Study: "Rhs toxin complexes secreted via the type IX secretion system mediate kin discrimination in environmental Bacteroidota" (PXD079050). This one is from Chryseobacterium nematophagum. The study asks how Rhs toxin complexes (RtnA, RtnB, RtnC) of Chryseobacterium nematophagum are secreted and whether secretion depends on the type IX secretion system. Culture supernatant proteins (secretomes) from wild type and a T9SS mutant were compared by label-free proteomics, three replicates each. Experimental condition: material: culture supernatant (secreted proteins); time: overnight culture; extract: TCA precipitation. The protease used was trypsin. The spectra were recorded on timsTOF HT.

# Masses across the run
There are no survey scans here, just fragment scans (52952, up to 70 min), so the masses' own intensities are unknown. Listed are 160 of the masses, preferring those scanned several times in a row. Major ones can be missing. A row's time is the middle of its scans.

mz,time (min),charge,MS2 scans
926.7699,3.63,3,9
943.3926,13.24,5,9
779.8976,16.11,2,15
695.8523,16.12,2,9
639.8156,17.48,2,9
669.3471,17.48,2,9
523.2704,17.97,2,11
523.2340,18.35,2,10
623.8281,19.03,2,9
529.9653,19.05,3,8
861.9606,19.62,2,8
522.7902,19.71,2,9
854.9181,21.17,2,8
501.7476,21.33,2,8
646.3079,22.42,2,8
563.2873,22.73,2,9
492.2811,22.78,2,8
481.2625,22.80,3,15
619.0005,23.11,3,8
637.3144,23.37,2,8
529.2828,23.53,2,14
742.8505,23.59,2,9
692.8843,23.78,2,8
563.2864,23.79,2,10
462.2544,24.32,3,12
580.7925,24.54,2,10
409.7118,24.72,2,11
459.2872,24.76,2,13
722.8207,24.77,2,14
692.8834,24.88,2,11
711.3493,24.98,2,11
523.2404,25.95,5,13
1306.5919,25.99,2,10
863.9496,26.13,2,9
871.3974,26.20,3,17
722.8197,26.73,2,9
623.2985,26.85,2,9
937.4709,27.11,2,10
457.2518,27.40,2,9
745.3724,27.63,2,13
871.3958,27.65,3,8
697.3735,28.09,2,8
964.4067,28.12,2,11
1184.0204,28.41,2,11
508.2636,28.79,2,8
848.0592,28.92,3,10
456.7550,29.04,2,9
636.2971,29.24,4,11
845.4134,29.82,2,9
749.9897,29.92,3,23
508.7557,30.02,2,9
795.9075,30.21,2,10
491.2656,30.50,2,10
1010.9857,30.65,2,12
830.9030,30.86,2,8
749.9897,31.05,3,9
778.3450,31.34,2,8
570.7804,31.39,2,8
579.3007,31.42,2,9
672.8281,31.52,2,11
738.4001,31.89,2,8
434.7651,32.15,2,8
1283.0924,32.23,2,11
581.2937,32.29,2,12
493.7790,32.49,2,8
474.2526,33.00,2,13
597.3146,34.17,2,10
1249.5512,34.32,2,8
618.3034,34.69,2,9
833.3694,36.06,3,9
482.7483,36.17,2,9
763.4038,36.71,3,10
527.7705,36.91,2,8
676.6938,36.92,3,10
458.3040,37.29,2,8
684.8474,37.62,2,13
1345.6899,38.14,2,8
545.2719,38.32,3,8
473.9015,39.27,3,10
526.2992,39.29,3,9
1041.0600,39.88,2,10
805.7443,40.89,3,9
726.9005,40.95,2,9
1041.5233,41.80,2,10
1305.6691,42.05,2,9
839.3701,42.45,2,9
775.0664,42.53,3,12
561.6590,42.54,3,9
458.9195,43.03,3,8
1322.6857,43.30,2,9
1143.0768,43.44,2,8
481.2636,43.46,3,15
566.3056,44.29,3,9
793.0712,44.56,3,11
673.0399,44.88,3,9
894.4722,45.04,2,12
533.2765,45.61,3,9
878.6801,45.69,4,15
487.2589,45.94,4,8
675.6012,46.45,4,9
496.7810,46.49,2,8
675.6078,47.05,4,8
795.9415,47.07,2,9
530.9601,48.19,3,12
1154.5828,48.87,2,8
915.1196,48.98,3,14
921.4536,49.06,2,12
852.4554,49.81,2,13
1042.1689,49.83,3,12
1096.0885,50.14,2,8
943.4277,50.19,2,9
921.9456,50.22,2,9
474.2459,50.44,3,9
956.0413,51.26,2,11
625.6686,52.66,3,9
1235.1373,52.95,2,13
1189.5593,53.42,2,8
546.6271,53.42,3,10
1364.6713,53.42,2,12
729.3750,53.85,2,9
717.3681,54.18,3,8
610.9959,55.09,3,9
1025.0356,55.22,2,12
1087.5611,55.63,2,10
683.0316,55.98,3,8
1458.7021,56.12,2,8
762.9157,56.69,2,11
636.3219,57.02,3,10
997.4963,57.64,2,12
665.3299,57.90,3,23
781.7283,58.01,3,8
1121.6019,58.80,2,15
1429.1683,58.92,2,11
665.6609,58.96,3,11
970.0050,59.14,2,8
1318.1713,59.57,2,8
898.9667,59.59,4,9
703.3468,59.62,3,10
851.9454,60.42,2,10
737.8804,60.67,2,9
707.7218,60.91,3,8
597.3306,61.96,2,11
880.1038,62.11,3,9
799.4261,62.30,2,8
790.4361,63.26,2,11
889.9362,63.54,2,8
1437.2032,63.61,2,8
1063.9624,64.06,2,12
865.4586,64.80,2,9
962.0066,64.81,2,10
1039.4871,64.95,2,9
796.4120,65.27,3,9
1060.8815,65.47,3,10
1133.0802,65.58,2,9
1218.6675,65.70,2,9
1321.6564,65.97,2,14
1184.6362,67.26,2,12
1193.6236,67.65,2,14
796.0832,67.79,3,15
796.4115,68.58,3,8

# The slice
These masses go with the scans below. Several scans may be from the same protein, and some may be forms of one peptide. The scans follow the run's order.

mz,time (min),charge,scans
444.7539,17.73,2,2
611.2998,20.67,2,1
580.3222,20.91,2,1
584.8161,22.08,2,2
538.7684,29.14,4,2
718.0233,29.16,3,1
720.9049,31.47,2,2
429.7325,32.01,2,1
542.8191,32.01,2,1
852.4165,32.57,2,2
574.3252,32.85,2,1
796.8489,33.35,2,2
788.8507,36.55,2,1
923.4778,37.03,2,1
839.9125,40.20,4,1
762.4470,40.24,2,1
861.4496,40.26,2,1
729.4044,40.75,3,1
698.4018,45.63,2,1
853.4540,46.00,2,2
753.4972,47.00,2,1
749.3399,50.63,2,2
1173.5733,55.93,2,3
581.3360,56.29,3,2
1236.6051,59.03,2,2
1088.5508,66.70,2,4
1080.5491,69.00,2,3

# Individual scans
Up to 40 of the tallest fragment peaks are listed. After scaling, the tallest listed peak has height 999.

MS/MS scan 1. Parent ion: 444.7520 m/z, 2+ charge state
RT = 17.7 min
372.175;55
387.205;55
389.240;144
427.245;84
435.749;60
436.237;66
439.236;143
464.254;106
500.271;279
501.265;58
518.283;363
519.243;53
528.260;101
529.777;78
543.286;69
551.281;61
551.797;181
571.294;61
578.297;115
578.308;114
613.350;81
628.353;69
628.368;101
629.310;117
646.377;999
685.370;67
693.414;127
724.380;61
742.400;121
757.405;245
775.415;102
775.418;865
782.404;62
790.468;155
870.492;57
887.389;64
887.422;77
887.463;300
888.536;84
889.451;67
Peptide call: LEKELEK (confidence 0.90)
Protein: Large ribosomal subunit assembly factor BipA (typA, A0A3M7L8W5)
Fragment matches:
y3 389.240
y4 518.283
y5 646.377
y6 775.418
b4 500.271
b5 613.350
b6 742.400
y5-H2O 628.368
y6-H2O 757.405
b6-H2O 724.380
precursor-H2O++ 435.749
precursor-NH3++ 436.237
ELE internal 372.175

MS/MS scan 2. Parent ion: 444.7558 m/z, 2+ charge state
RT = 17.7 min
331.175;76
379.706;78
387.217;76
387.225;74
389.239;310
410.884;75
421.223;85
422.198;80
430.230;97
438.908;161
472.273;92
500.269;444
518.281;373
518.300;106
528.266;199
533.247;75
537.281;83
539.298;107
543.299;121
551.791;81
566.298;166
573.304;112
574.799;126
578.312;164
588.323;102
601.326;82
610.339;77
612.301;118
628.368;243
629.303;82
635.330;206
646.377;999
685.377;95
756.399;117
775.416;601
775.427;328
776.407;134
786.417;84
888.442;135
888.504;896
Same precursor as scan 1 and at about the same time. Recurring here: scan 1's b4, y3, y4, y5 and y6.
Peptide call: LEKELEK (confidence 0.65)
Protein: Large ribosomal subunit assembly factor BipA (typA, A0A3M7L8W5), if the peptide is right
Fragment matches:
y3 389.239
y4 518.281
y5 646.377
y6 775.416
b4 500.269
y5-H2O 628.368
a4 472.273
precursor 888.504

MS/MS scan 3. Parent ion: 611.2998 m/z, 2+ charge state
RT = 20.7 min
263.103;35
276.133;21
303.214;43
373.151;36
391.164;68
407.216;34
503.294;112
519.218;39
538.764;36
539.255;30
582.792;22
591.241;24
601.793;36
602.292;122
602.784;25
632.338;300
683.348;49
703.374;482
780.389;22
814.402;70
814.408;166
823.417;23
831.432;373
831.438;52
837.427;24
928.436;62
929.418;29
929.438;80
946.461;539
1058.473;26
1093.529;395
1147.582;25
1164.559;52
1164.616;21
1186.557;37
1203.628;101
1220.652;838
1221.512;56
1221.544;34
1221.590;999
Peptide call: GAFDQAEAEKR (confidence 0.99)
Protein: Small ribosomal subunit protein bS16 (rpsP, A0A3M7LAQ3)
Fragment matches:
y2 303.214
y4 503.294
y5 632.338
y6 703.374
y7 831.432
y8 946.461
y9 1093.529
y10 1164.559
y10++ 582.792
b3 276.133
b4 391.164
b5 519.218
y7-NH3 814.408
y7-H2O++ 407.216
y8-NH3 929.438
b4-H2O 373.151
precursor-H2O++ 602.292
precursor-NH3++ 602.784
precursor 1221.590
FD internal 263.103

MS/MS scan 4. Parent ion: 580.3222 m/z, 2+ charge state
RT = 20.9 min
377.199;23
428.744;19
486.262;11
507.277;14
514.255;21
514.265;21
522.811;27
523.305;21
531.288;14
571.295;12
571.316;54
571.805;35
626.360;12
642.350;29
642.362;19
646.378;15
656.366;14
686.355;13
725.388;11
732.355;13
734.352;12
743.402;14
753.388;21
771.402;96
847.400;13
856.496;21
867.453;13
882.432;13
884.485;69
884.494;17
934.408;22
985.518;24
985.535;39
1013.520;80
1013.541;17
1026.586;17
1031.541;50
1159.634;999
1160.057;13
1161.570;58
Relative to scan 1, the neutral mass is about 271.14 Da heavier. The peaks in common include that scan's y5. Moved by the same mass: scan 1's b4 to 771.402 (b6 here), b5 to 884.485 (b7 here), b6 to 1013.520 (b8 here).
Peptide call: DRLEKELEK (confidence 0.99)
Protein: Large ribosomal subunit assembly factor BipA (typA, A0A3M7L8W5)
Fragment matches:
y5 646.378
y8++ 522.811
b4 514.265
b5 642.362
b6 771.402
b7 884.485
b8 1013.520
y8-H2O 1026.586
b6-H2O 753.388
b6-H2O++ 377.199
b7-NH3 867.453
a6 743.402
a7 856.496
a8 985.535
precursor-H2O++ 571.316
precursor-NH3++ 571.805
precursor 1159.634

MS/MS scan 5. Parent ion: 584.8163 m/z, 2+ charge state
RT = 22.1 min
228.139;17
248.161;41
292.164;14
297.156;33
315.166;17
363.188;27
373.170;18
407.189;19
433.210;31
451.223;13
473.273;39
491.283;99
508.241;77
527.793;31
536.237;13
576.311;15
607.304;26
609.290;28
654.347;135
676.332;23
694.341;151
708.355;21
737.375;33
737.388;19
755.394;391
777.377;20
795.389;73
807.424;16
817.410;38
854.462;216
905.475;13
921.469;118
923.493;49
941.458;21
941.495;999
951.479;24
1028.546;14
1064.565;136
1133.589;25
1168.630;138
Peptide call: NISVTYKDTK (confidence 0.99)
Protein: Large ribosomal subunit assembly factor BipA (typA, A0A3M7L8W5)
Fragment matches:
y2 248.161
y3 363.188
y4 491.283
y5 654.347
y6 755.394
y7 854.462
y8 941.495
y9++ 527.793
b3 315.166
b8 921.469
y4-H2O 473.273
y6-H2O 737.388
y8-H2O 923.493
b3-H2O 297.156
precursor 1168.630
YK internal 292.164
SVTY internal 451.223
TYKD internal 508.241

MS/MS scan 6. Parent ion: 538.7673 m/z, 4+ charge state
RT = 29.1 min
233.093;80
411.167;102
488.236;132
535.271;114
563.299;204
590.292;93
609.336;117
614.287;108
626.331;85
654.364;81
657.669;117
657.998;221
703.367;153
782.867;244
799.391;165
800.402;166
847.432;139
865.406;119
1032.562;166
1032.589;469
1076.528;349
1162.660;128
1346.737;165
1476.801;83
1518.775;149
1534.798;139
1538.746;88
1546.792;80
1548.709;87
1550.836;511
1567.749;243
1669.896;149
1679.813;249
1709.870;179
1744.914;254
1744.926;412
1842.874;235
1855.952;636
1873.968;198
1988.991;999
Peptide call: YDEGHGFGKEPNRIELYK (confidence 0.99)
Protein: S9 family peptidase (D1632_12775, A0A3M7L6X9)
Fragment matches:
y8 1032.589
y11 1346.737
y13 1550.836
y14+++ 563.299
y15 1744.914
y16 1873.968
y17 1988.991
b15++ 865.406
b16 1842.874
y4-NH3 535.271
y12-NH3 1476.801
y14-H2O 1669.896
y16-H2O 1855.952
precursor++ 1076.528

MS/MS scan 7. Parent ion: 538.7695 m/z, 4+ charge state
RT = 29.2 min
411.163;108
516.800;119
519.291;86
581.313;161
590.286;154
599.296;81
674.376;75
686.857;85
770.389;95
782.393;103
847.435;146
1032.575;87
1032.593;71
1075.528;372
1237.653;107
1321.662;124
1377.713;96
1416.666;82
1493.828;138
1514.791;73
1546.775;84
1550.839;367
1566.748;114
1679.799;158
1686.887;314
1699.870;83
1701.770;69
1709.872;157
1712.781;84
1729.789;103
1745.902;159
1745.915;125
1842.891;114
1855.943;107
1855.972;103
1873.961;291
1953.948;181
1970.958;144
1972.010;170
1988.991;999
The same precursor as scan 6 and at about the same time. The peaks in common include that scan's b16, y8, y13, y16 and y17.
Peptide call: YDEGHGFGKEPNRIELYK (confidence 0.90)
Protein: S9 family peptidase (D1632_12775, A0A3M7L6X9)
Fragment matches:
y8 1032.575
y8++ 516.800
y9++ 581.313
y12 1493.828
y13 1550.839
y16 1873.961
y17 1988.991
b15 1729.789
b16 1842.891
y16-H2O 1855.943
y17-H2O 1970.958
b15-NH3 1712.781

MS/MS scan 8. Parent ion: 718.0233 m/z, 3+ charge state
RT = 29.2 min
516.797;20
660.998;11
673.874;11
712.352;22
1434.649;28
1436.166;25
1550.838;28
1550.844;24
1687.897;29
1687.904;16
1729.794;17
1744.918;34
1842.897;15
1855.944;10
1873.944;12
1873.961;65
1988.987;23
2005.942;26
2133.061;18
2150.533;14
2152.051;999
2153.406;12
Same neutral mass as scan 7, in a different charge state and at about the same time. Shared peaks include scan 7's b15, b16, y8++, y13, y16 and y17.
Peptide call: YDEGHGFGKEPNRIELYK (confidence 0.99)
Protein: S9 family peptidase (D1632_12775, A0A3M7L6X9)
Fragment matches:
y8++ 516.797
y11++ 673.874
y13 1550.838
y14 1687.897
y15 1744.918
y16 1873.961
y17 1988.987
b15 1729.794
b16 1842.897
b17 2005.942
y16-H2O 1855.944
precursor-NH3+++ 712.352
precursor 2152.051

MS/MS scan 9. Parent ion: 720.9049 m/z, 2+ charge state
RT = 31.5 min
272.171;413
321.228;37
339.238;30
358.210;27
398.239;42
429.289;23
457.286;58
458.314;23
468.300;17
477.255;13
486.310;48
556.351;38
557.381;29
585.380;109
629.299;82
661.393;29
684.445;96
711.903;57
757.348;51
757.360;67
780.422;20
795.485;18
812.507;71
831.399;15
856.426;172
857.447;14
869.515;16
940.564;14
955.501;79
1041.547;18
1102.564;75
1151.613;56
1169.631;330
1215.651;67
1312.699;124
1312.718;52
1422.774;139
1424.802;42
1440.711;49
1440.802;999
Peptide call: KPLFVVQGANDPR (confidence 0.99)
Protein: S9 family peptidase (D1632_12775, A0A3M7L6X9)
Fragment matches:
y2 272.171
y6 629.299
y7 757.360
y8 856.426
y9 955.501
y10 1102.564
y11 1215.651
y12 1312.699
b3 339.238
b4 486.310
b5 585.380
b6 684.445
b7 812.507
b8 869.515
b9 940.564
b11 1169.631
b3-H2O 321.228
b4-H2O 468.300
b7-NH3 795.485
b7-NH3++ 398.239
b11-H2O 1151.613
a4 458.314
a5 557.381
precursor-H2O++ 711.903
precursor 1440.802
PLF internal 358.210
PLFVV internal 556.351

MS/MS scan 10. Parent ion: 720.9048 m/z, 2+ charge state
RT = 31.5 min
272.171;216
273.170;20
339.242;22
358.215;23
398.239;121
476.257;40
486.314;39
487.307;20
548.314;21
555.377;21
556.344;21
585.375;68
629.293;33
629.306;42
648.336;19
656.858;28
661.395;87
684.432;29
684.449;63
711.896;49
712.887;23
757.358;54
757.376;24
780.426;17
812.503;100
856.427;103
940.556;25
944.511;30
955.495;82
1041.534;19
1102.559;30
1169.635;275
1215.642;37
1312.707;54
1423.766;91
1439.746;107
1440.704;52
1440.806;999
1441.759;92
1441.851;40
The same precursor as scan 9 and at about the same time. Shared peaks include that scan's y2, y6, y7, y8, y9, y10, y11 and y12.
Peptide call: KPLFVVQGANDPR (confidence 0.99)
Protein: S9 family peptidase (D1632_12775, A0A3M7L6X9)
Fragment matches:
y2 272.171
y6 629.306
y7 757.358
y8 856.427
y9 955.495
y10 1102.559
y11 1215.642
y12 1312.707
y12++ 656.858
b3 339.242
b4 486.314
b5 585.375
b6 684.449
b7 812.503
b9 940.556
b11 1169.635
y12-NH3++ 648.336
b7-NH3++ 398.239
precursor-H2O++ 711.896
PLF internal 358.215

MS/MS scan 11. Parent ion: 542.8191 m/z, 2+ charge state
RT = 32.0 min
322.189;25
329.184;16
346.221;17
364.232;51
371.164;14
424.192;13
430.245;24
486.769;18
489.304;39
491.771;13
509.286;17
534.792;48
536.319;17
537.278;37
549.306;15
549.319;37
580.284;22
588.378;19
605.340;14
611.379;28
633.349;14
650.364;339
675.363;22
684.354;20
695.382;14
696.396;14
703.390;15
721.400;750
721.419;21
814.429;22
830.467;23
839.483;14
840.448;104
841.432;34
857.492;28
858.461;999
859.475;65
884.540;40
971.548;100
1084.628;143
Peptide call: IIHATNIFR (confidence 0.99)
Protein: Large ribosomal subunit assembly factor BipA (typA, A0A3M7L8W5)
Fragment matches:
y2 322.189
y4 549.319
y6 721.400
y7 858.461
y8 971.548
b3 364.232
b5 536.319
b6 650.364
y6-H2O 703.390
y7-H2O 840.448
y7-NH3 841.432
b3-H2O 346.221
precursor 1084.628
TNI internal 329.184
HATN internal 424.192

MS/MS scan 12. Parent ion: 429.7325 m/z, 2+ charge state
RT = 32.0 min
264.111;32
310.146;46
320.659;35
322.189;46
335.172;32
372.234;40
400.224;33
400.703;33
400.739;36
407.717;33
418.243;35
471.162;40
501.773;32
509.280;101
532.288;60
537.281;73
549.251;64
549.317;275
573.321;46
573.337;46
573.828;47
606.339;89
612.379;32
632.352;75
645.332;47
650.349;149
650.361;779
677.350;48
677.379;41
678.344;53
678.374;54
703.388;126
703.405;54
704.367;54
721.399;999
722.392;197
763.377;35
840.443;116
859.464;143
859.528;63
Compared with scan 11, this peptide measures about 226.17 Da lighter. Recurring here: scan 11's y2, y4 and y6. Shifted by that mass: that scan's b5 to 310.146 (b3 here).
Peptide call: HATNIFR (confidence 0.95)
Protein: Large ribosomal subunit assembly factor BipA (typA, A0A3M7L8W5)
Fragment matches:
y2 322.189
y4 549.317
y5 650.361
y6 721.399
b3 310.146
b5 537.281
y3-NH3 418.243
y4-NH3 532.288
y5-H2O 632.352
y6-H2O 703.388
y6-NH3 704.367
a5 509.280

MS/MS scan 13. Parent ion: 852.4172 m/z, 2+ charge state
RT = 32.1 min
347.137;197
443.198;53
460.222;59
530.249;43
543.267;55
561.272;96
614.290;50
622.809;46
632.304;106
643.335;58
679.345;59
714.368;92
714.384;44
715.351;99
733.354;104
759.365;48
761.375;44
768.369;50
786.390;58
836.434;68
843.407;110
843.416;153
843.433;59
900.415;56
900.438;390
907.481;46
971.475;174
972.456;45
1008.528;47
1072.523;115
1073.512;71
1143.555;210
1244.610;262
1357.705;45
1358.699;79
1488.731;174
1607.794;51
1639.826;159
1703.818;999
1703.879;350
Peptide call: SQMLTATAGEAIM[Oxidation]AHR (confidence 0.99)
Protein: Large ribosomal subunit assembly factor BipA (typA, A0A3M7L8W5)
Fragment matches:
y4 530.249
y5 643.335
y6 714.368
y7 843.416
y8 900.438
y9 971.475
y10 1072.523
y11 1143.555
y12 1244.610
y12++ 622.809
y13 1357.705
y13++ 679.345
y14 1488.731
b3 347.137
b4 460.222
b5 561.272
b6 632.304
b7 733.354
y8-CH4SO 836.434
y9-CH4SO 907.481
y10-CH4SO 1008.528
b4-NH3 443.198
b5-H2O 543.267
b6-H2O 614.290
b7-H2O 715.351
b8-H2O 786.390
b10-H2O 972.456
precursor-H2O++ 843.407
precursor 1703.818

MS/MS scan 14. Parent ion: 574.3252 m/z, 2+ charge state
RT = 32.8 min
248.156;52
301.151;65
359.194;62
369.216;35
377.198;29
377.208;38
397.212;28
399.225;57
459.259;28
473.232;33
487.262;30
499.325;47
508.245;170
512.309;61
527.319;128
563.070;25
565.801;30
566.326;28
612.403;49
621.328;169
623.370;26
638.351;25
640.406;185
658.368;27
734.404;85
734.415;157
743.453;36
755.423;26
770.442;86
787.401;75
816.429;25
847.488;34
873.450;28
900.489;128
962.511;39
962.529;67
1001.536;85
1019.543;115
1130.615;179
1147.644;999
Peptide call: KGDLLIMETK (confidence 0.99)
Protein: Large ribosomal subunit assembly factor BipA (typA, A0A3M7L8W5)
Fragment matches:
y2 248.156
y3 377.208
y4 508.245
y5 621.328
y6 734.415
y7 847.488
y8 962.529
y9 1019.543
b3 301.151
b5 527.319
b6 640.406
b8 900.489
b9 1001.536
y3-H2O 359.194
b4-NH3 397.212
b6-NH3 623.370
a5 499.325
precursor-NH3++ 565.801
precursor 1147.644
GDLL internal 399.225
LIME internal 487.262

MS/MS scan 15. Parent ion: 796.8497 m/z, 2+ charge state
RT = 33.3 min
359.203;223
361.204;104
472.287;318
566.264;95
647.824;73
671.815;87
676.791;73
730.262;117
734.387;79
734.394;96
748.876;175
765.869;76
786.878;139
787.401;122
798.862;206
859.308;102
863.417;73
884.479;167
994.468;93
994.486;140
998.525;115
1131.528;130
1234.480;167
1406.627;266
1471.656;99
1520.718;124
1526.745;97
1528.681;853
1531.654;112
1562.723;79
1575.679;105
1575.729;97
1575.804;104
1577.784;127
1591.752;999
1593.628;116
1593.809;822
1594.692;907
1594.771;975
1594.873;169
Peptide call: GEM[Oxidation]QHMEFDIPSR (confidence 0.99)
Protein: Large ribosomal subunit assembly factor BipA (typA, A0A3M7L8W5)
Fragment matches:
y3 359.203
y4 472.287
y6 734.387
y7 863.417
y8 994.468
y9 1131.528
y9++ 566.264
y11 1406.627
b6 730.262
b7 859.308
b10 1234.480
y12-CH4SO 1471.656

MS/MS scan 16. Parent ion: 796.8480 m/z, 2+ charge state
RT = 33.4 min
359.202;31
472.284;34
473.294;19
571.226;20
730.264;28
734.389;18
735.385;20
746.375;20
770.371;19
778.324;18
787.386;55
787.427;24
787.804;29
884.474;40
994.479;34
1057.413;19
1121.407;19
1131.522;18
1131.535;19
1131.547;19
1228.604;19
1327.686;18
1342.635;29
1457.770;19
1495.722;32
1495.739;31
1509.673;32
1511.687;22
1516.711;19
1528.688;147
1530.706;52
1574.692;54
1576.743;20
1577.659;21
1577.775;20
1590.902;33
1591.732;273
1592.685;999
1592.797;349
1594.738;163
The same precursor as scan 15 and at about the same time. Recurring here: scan 15's b6, y3, y4, y6, y8 and y9.
Peptide call: GEM[Oxidation]QHMEFDIPSR (confidence 0.90)
Protein: Large ribosomal subunit assembly factor BipA (typA, A0A3M7L8W5)
Fragment matches:
y3 359.202
y4 472.284
y6 734.389
y8 994.479
y9 1131.522
b6 730.264
b9 1121.407
precursor 1592.685

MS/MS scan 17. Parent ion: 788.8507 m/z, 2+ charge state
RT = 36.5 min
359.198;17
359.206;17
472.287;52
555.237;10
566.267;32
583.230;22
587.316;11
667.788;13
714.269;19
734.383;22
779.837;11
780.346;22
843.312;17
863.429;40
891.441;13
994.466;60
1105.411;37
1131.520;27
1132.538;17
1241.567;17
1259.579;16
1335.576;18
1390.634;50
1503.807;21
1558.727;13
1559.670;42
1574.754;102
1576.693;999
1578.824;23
Compared with scan 16, this peptide measures about 15.99 Da lighter. Shared peaks include scan 16's y3, y4, y6, y8 and y9. Shifted by that mass: that scan's b6 to 714.269, b9 to 1105.411.
Peptide call: GEMQHMEFDIPSR (confidence 0.99)
Protein: Large ribosomal subunit assembly factor BipA (typA, A0A3M7L8W5)
Fragment matches:
y3 359.206
y4 472.287
y5 587.316
y6 734.383
y7 863.429
y8 994.466
y9 1131.520
y9++ 566.267
y10 1259.579
y11 1390.634
b5 583.230
b6 714.269
b7 843.312
b9 1105.411
y10-H2O 1241.567
a5 555.237
precursor-H2O++ 779.837
precursor 1576.693

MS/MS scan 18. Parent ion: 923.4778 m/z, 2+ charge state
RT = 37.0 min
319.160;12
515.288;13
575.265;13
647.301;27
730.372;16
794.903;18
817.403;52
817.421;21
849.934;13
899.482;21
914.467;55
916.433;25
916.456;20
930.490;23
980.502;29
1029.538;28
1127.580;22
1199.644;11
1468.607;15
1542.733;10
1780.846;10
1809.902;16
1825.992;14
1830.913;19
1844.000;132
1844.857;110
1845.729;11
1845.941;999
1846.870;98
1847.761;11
Peptide call: GSLKESQWIGLAQEGDK (confidence 0.90)
Protein: Large ribosomal subunit assembly factor BipA (typA, A0A3M7L8W5)
Fragment matches:
y3 319.160
y6 647.301
y8 817.403
y9 930.490
y14++ 794.903
b5 515.288
b7 730.372
b8 916.456
b9 1029.538
b11 1199.644
precursor-H2O++ 914.467
precursor 1845.941

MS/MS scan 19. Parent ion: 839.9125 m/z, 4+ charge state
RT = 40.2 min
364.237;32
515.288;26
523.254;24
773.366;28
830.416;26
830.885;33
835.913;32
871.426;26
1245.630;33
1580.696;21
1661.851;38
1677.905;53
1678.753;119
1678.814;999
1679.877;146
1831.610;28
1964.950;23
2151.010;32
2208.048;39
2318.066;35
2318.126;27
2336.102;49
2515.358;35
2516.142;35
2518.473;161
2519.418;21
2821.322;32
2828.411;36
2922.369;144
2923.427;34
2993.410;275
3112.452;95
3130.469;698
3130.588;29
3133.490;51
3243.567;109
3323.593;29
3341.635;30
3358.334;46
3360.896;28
Against scan 11, this peptide measures about 2272.00 Da heavier. Shared peaks include scan 11's b3. Shifted by that mass: scan 11's y4 to 2821.322 (y23 here), y6 to 2993.410 (y25 here), y7 to 3130.469 (y26 here), y8 to 3243.567 (y27 here).
Peptide call: IIHATNIFRENQESGELIMDNNDLERER (confidence 0.60)
Protein: Large ribosomal subunit assembly factor BipA (typA, A0A3M7L8W5), if the peptide is right
Fragment matches:
y8++ 523.254
y23 2821.322
y24 2922.369
y25 2993.410
y26 3130.469
y27 3243.567
b3 364.237
y26-H2O 3112.452
precursor++ 1678.814

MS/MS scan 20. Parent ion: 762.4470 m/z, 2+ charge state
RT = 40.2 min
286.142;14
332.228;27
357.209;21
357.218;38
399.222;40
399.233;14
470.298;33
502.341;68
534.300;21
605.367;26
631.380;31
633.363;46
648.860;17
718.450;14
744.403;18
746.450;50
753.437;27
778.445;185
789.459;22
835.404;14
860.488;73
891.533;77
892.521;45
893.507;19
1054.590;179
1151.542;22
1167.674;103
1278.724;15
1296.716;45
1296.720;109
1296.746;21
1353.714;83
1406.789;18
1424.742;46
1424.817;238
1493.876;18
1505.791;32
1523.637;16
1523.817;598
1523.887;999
Peptide call: VKELYIFEGLGKK (confidence 0.99)
Protein: Large ribosomal subunit assembly factor BipA (typA, A0A3M7L8W5)
Fragment matches:
y3 332.228
y5 502.341
y6 631.380
y7 778.445
y8 891.533
y9 1054.590
y10 1167.674
y11 1296.720
y11++ 648.860
y12 1424.817
b3 357.209
b4 470.298
b5 633.363
b6 746.450
b7 893.507
y11-H2O 1278.724
y12-H2O 1406.789
a5 605.367
a6 718.450
precursor-H2O++ 753.437
precursor 1523.887

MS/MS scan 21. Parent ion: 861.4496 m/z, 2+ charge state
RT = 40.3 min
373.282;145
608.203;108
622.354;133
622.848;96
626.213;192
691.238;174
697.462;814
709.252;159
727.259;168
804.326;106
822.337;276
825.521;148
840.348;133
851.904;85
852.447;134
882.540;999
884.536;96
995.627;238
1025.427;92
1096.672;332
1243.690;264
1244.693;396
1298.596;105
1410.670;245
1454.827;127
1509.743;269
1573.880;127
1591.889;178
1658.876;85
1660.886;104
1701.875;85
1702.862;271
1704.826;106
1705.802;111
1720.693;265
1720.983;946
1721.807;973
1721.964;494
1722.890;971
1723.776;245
Peptide call: EGYEM[Oxidation]TIGQPQVILK (confidence 0.99)
Protein: Large ribosomal subunit assembly factor BipA (typA, A0A3M7L8W5)
Fragment matches:
y3 373.282
y6 697.462
y7 825.521
y8 882.540
y9 995.627
y10 1096.672
y11++ 622.354
b5 626.213
b6 727.259
b7 840.348
b9 1025.427
b5-H2O 608.203
b6-H2O 709.252
b7-H2O 822.337
precursor-H2O++ 852.447

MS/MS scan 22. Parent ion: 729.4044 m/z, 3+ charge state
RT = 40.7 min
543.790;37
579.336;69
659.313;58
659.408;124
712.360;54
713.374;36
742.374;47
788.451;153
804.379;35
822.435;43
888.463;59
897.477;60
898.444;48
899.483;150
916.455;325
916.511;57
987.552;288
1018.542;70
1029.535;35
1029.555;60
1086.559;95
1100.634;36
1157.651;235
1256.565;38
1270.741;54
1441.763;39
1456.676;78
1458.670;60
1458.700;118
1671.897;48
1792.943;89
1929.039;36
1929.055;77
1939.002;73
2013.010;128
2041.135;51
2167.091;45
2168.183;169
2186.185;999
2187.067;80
Compared with scan 18, this peptide measures about 340.25 Da heavier. Recurring here: scan 18's b8 and b9. Shifted by that mass: scan 18's y3 to 659.408 (y6 here), y6 to 987.552 (y9 here), y8 to 1157.651 (y11 here), y9 to 1270.741 (y12 here).
Peptide call: GSLKESQWIGLAQEGDKIVK (confidence 0.90)
Protein: Large ribosomal subunit assembly factor BipA (typA, A0A3M7L8W5)
Fragment matches:
y6 659.408
y7 788.451
y8 916.511
y9 987.552
y10 1100.634
y11 1157.651
y11++ 579.336
y12 1270.741
y15 1671.897
y17 1929.039
b8 916.455
b9 1029.535
b10 1086.559
b10++ 543.790
y8-NH3 899.483
b7-H2O 712.360
b8-H2O 898.444
a8 888.463
precursor 2186.185

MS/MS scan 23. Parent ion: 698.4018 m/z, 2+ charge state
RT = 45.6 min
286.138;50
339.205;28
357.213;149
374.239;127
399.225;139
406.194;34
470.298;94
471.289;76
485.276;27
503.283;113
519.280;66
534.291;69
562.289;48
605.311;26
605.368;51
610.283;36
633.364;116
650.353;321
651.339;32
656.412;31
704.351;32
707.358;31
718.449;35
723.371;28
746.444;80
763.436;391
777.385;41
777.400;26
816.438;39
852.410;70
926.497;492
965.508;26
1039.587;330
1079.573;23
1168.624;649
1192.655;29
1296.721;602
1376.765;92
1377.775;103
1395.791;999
Compared with scan 20, the neutral mass is about 128.09 Da lighter. The peaks in common include scan 20's b3, b4, b5 and b6. Shifted by that mass: scan 20's y6 to 503.283 (y5 here), y7 to 650.353 (y6 here), y8 to 763.436 (y7 here), y9 to 926.497 (y8 here), y10 to 1039.587 (y9 here).
Peptide call: VKELYIFEGLGK (confidence 0.99)
Protein: Large ribosomal subunit assembly factor BipA (typA, A0A3M7L8W5)
Fragment matches:
y4 374.239
y5 503.283
y6 650.353
y7 763.436
y8 926.497
y9 1039.587
y10 1168.624
y11 1296.721
b3 357.213
b4 470.298
b5 633.364
b6 746.444
b9 1079.573
b10 1192.655
y5-H2O 485.276
b3-H2O 339.205
a5 605.368
a6 718.449
precursor 1395.791
ELY internal 406.194
ELYI internal 519.280
KELY internal 534.291

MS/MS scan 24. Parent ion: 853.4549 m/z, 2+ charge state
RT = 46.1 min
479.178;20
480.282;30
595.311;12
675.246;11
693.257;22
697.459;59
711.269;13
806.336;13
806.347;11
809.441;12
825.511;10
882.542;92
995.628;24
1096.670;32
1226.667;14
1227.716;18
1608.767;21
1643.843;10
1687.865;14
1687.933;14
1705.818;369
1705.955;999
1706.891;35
Relative to scan 21, the neutral mass is about 15.99 Da lighter. The peaks in common include scan 21's y6, y7, y8, y9 and y10. Shifted by that mass: that scan's b6 to 711.269.
Peptide call: EGYEMTIGQPQVILK (confidence 0.90)
Protein: Large ribosomal subunit assembly factor BipA (typA, A0A3M7L8W5)
Fragment matches:
y6 697.459
y7 825.511
y8 882.542
y9 995.628
y10 1096.670
y11 1227.716
b4 479.178
b6 711.269
b6-H2O 693.257
b7-H2O 806.336

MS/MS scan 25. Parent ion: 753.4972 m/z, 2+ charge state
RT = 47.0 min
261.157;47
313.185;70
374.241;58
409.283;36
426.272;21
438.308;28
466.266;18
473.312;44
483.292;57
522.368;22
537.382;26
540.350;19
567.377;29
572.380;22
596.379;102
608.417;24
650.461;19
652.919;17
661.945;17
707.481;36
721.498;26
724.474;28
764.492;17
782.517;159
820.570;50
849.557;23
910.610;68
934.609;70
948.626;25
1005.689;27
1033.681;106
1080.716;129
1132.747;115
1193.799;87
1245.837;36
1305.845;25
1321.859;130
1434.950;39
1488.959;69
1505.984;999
Peptide call: ALQLGLKPIVVINK (confidence 0.99)
Protein: Large ribosomal subunit assembly factor BipA (typA, A0A3M7L8W5)
Fragment matches:
y2 261.157
y3 374.241
y4 473.312
y5 572.380
y7 782.517
y8 910.610
y10 1080.716
y11 1193.799
y12 1321.859
y13 1434.950
b3 313.185
b4 426.272
b5 483.292
b6 596.379
b7 724.474
b9 934.609
b10 1033.681
b11 1132.747
b12 1245.837
y12-NH3++ 652.919
b5-NH3 466.266
a10 1005.689
precursor 1505.984
PIVV internal 409.283
KPIV internal 438.308
PIVVI internal 522.368

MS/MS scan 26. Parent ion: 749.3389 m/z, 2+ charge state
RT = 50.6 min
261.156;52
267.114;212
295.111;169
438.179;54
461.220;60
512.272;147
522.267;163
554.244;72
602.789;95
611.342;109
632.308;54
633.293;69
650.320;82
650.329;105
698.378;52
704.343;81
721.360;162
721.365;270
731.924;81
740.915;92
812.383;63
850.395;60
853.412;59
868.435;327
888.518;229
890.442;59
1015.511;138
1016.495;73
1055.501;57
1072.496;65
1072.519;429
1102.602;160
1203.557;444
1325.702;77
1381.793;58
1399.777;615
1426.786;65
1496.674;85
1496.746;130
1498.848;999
Peptide call: YMMGFFAQNFNK (confidence 0.99)
Protein: S9 family peptidase (D1632_12775, A0A3M7L6X9)
Fragment matches:
y2 261.156
y4 522.267
y5 650.329
y6 721.365
y7 868.435
y8 1015.511
y9 1072.519
y10 1203.557
b2 295.111
y5-NH3 633.293
y6-NH3 704.343
y9-NH3 1055.501
a2 267.114
Likely co-fragmented peptide: VPTVDVSVVDLTVR [z=2] - b5 512.272, b6 611.342, b7 698.378, y8 888.518, y13 1399.777

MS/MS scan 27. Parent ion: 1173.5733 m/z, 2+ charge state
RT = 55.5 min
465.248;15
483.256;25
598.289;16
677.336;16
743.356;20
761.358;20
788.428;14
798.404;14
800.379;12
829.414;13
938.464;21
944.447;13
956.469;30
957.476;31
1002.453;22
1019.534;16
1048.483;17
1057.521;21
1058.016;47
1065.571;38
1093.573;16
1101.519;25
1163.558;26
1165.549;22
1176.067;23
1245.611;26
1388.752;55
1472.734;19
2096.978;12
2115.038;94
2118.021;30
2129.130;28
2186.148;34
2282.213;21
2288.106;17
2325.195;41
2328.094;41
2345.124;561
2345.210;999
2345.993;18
Peptide call: VEEGSLQMQVTSLDYSSFLGR (confidence 0.90)
Protein: Large ribosomal subunit assembly factor BipA (typA, A0A3M7L8W5)
Fragment matches:
y7 829.414
y8 944.447
y9 1057.521
y11 1245.611
y13 1472.734
y19 2118.021
b7 743.356
b9 1002.453
b10 1101.519
y17-H2O++ 957.476
b19-H2O 2096.978

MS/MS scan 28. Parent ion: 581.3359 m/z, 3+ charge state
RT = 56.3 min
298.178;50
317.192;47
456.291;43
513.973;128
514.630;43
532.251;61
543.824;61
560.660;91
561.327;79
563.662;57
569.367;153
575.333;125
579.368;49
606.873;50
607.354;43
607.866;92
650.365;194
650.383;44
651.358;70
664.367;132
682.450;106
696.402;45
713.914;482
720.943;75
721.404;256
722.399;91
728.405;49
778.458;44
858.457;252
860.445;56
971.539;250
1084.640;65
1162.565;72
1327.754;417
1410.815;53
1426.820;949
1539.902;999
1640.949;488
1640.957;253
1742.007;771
Relative to scan 11, this peptide measures about 657.36 Da heavier. The peaks in common include scan 11's y6, y7 and y8.
Peptide call: TTLVDKIIHATNIFR (confidence 0.99)
Protein: Large ribosomal subunit assembly factor BipA (typA, A0A3M7L8W5)
Fragment matches:
y5 650.365
y6 721.404
y7 858.457
y8 971.539
y9 1084.640
y10++ 606.873
y11 1327.754
y11++ 664.367
y12 1426.820
y12++ 713.914
y13 1539.902
y13+++ 513.973
y14 1640.949
b3-H2O 298.178
precursor-H2O+++ 575.333
precursor 1742.007

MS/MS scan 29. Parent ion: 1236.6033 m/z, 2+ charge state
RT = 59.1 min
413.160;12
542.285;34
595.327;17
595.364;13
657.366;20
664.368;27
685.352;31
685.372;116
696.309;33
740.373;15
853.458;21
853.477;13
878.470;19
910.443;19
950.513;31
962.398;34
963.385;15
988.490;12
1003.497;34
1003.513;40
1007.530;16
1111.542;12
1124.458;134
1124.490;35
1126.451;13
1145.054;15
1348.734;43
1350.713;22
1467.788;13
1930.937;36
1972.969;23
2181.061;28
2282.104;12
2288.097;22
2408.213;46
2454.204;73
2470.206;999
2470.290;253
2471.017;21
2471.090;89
Peptide call: LAIDEPTLNM[Oxidation]TFSINNSPFFGK (confidence 0.90)
Protein: Large ribosomal subunit assembly factor BipA (typA, A0A3M7L8W5)
Fragment matches:
y5 595.327
y8 910.443
y17 1930.937
y20 2288.097
b5 542.285
b7 740.373
b8 853.458

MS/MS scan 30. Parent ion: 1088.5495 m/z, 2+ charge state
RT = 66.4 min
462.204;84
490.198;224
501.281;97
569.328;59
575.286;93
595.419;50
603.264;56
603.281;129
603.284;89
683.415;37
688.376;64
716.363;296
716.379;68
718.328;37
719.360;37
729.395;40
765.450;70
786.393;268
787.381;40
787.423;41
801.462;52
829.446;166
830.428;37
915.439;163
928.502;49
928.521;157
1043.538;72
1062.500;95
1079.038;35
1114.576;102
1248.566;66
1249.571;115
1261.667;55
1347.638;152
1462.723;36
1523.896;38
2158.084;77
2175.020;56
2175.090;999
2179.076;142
Peptide call: M[Oxidation]ADGVLLLVDAFEGPMPQTR (confidence 0.99)
Protein: Large ribosomal subunit assembly factor BipA (typA, A0A3M7L8W5)
Fragment matches:
y4 501.281
y7 786.393
y8 915.439
y9 1062.500
y11 1248.566
y12 1347.638
b5 490.198
b6 603.281
b7 716.363
b8 829.446
b9 928.521
b10 1043.538
b11 1114.576
b12 1261.667
b8-CH4SO 765.450
a5 462.204
a6 575.286

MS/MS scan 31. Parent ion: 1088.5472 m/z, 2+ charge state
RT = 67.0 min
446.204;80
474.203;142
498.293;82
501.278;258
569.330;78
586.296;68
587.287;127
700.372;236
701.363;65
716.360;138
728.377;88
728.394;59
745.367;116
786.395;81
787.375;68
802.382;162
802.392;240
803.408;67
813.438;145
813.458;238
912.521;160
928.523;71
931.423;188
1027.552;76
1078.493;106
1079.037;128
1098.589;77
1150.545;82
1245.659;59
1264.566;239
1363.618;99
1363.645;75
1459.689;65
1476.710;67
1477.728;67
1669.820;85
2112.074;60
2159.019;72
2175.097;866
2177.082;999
Peptide call: MADGVLLLVDAFEGPM[Oxidation]PQTR (confidence 0.99)
Protein: Large ribosomal subunit assembly factor BipA (typA, A0A3M7L8W5)
Fragment matches:
y4 501.278
y6 745.367
y7 802.392
y8 931.423
y9 1078.493
y11 1264.566
y13 1476.710
b5 474.203
b6 587.287
b7 700.372
b8 813.458
b9 912.521
b10 1027.552
b11 1098.589
b12 1245.659
y13-NH3 1459.689
y14-H2O++ 786.395
a5 446.204

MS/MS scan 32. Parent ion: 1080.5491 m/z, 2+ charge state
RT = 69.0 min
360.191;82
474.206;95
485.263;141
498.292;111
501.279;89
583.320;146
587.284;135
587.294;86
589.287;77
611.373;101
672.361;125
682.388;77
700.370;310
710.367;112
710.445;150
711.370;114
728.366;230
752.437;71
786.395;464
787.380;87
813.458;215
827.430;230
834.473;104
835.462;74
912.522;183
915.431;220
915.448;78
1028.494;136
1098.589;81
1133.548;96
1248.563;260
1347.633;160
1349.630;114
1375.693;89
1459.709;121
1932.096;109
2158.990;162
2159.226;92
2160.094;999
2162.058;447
Relative to scan 31, this peptide measures about 16.00 Da lighter. Shared peaks include scan 31's b5, b6, b7, b8, b9, b11 and y4. Shifted by that mass: that scan's y7 to 786.395, y8 to 915.431, y11 to 1248.563.
Peptide call: MADGVLLLVDAFEGPMPQTR (confidence 0.99)
Protein: Large ribosomal subunit assembly factor BipA (typA, A0A3M7L8W5)
Fragment matches:
y4 501.279
y7 786.395
y8 915.431
y10 1133.548
y11 1248.563
y12 1347.633
b5 474.206
b6 587.284
b7 700.370
b8 813.458
b9 912.522
b11 1098.589
y6-H2O 711.370
precursor 2160.094

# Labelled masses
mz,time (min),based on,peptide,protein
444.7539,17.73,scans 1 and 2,LEKELEK,typA
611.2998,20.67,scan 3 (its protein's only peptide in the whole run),GAFDQAEAEKR,rpsP (rests on one peptide)
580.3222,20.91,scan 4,DRLEKELEK,typA
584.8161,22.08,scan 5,NISVTYKDTK,typA
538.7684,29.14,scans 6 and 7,YDEGHGFGKEPNRIELYK,S9 family peptidase (A0A3M7L6X9)
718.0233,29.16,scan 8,YDEGHGFGKEPNRIELYK,S9 family peptidase (A0A3M7L6X9)
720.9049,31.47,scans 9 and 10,KPLFVVQGANDPR,S9 family peptidase (A0A3M7L6X9)
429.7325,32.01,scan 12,HATNIFR,typA
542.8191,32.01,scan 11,IIHATNIFR,typA
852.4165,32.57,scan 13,SQMLTATAGEAIM[Oxidation]AHR,typA
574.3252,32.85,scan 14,KGDLLIMETK,typA
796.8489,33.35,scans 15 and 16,GEM[Oxidation]QHMEFDIPSR,typA
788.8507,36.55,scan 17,GEMQHMEFDIPSR,typA
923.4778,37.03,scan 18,GSLKESQWIGLAQEGDK,typA
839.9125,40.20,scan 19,IIHATNIFRENQESGELIMDNNDLERER (uncertain),"typA, if the peptide is right"
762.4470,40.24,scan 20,VKELYIFEGLGKK,typA
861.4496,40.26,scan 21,EGYEM[Oxidation]TIGQPQVILK,typA
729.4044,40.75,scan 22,GSLKESQWIGLAQEGDKIVK,typA
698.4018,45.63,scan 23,VKELYIFEGLGK,typA
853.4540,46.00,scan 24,EGYEMTIGQPQVILK,typA
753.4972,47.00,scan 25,ALQLGLKPIVVINK,typA
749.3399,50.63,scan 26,YMMGFFAQNFNK,S9 family peptidase (A0A3M7L6X9)
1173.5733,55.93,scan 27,VEEGSLQMQVTSLDYSSFLGR,typA
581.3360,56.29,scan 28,TTLVDKIIHATNIFR,typA
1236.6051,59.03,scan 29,LAIDEPTLNM[Oxidation]TFSINNSPFFGK,typA
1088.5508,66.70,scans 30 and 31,M[Oxidation]ADGVLLLVDAFEGPMPQTR,typA
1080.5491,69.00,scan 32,MADGVLLLVDAFEGPMPQTR,typA

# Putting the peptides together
- Scans 1, 4, 5, 11, 12, 13, 14, 15, 16, 17, 18, 20, 21, 22, 23, 24, 25, 27, 28, 29, 30, 31 and 32: 18 peptides of Large ribosomal subunit assembly factor BipA (typA, A0A3M7L8W5). These scans cover residues 18-32, 59-68, 90-109, 115-128, 197-217, 226-245, 248-260, 297-318, 330-338, 373-387, 420-442 and 449-464 of its 600 residues. Scans 2 and 19 may belong here too.
- Scans 6, 7, 8, 9, 10 and 26: 3 peptides of S9 family peptidase (D1632_12775, A0A3M7L6X9). These scans cover residues 601-613 and 639-668 of its 668 residues.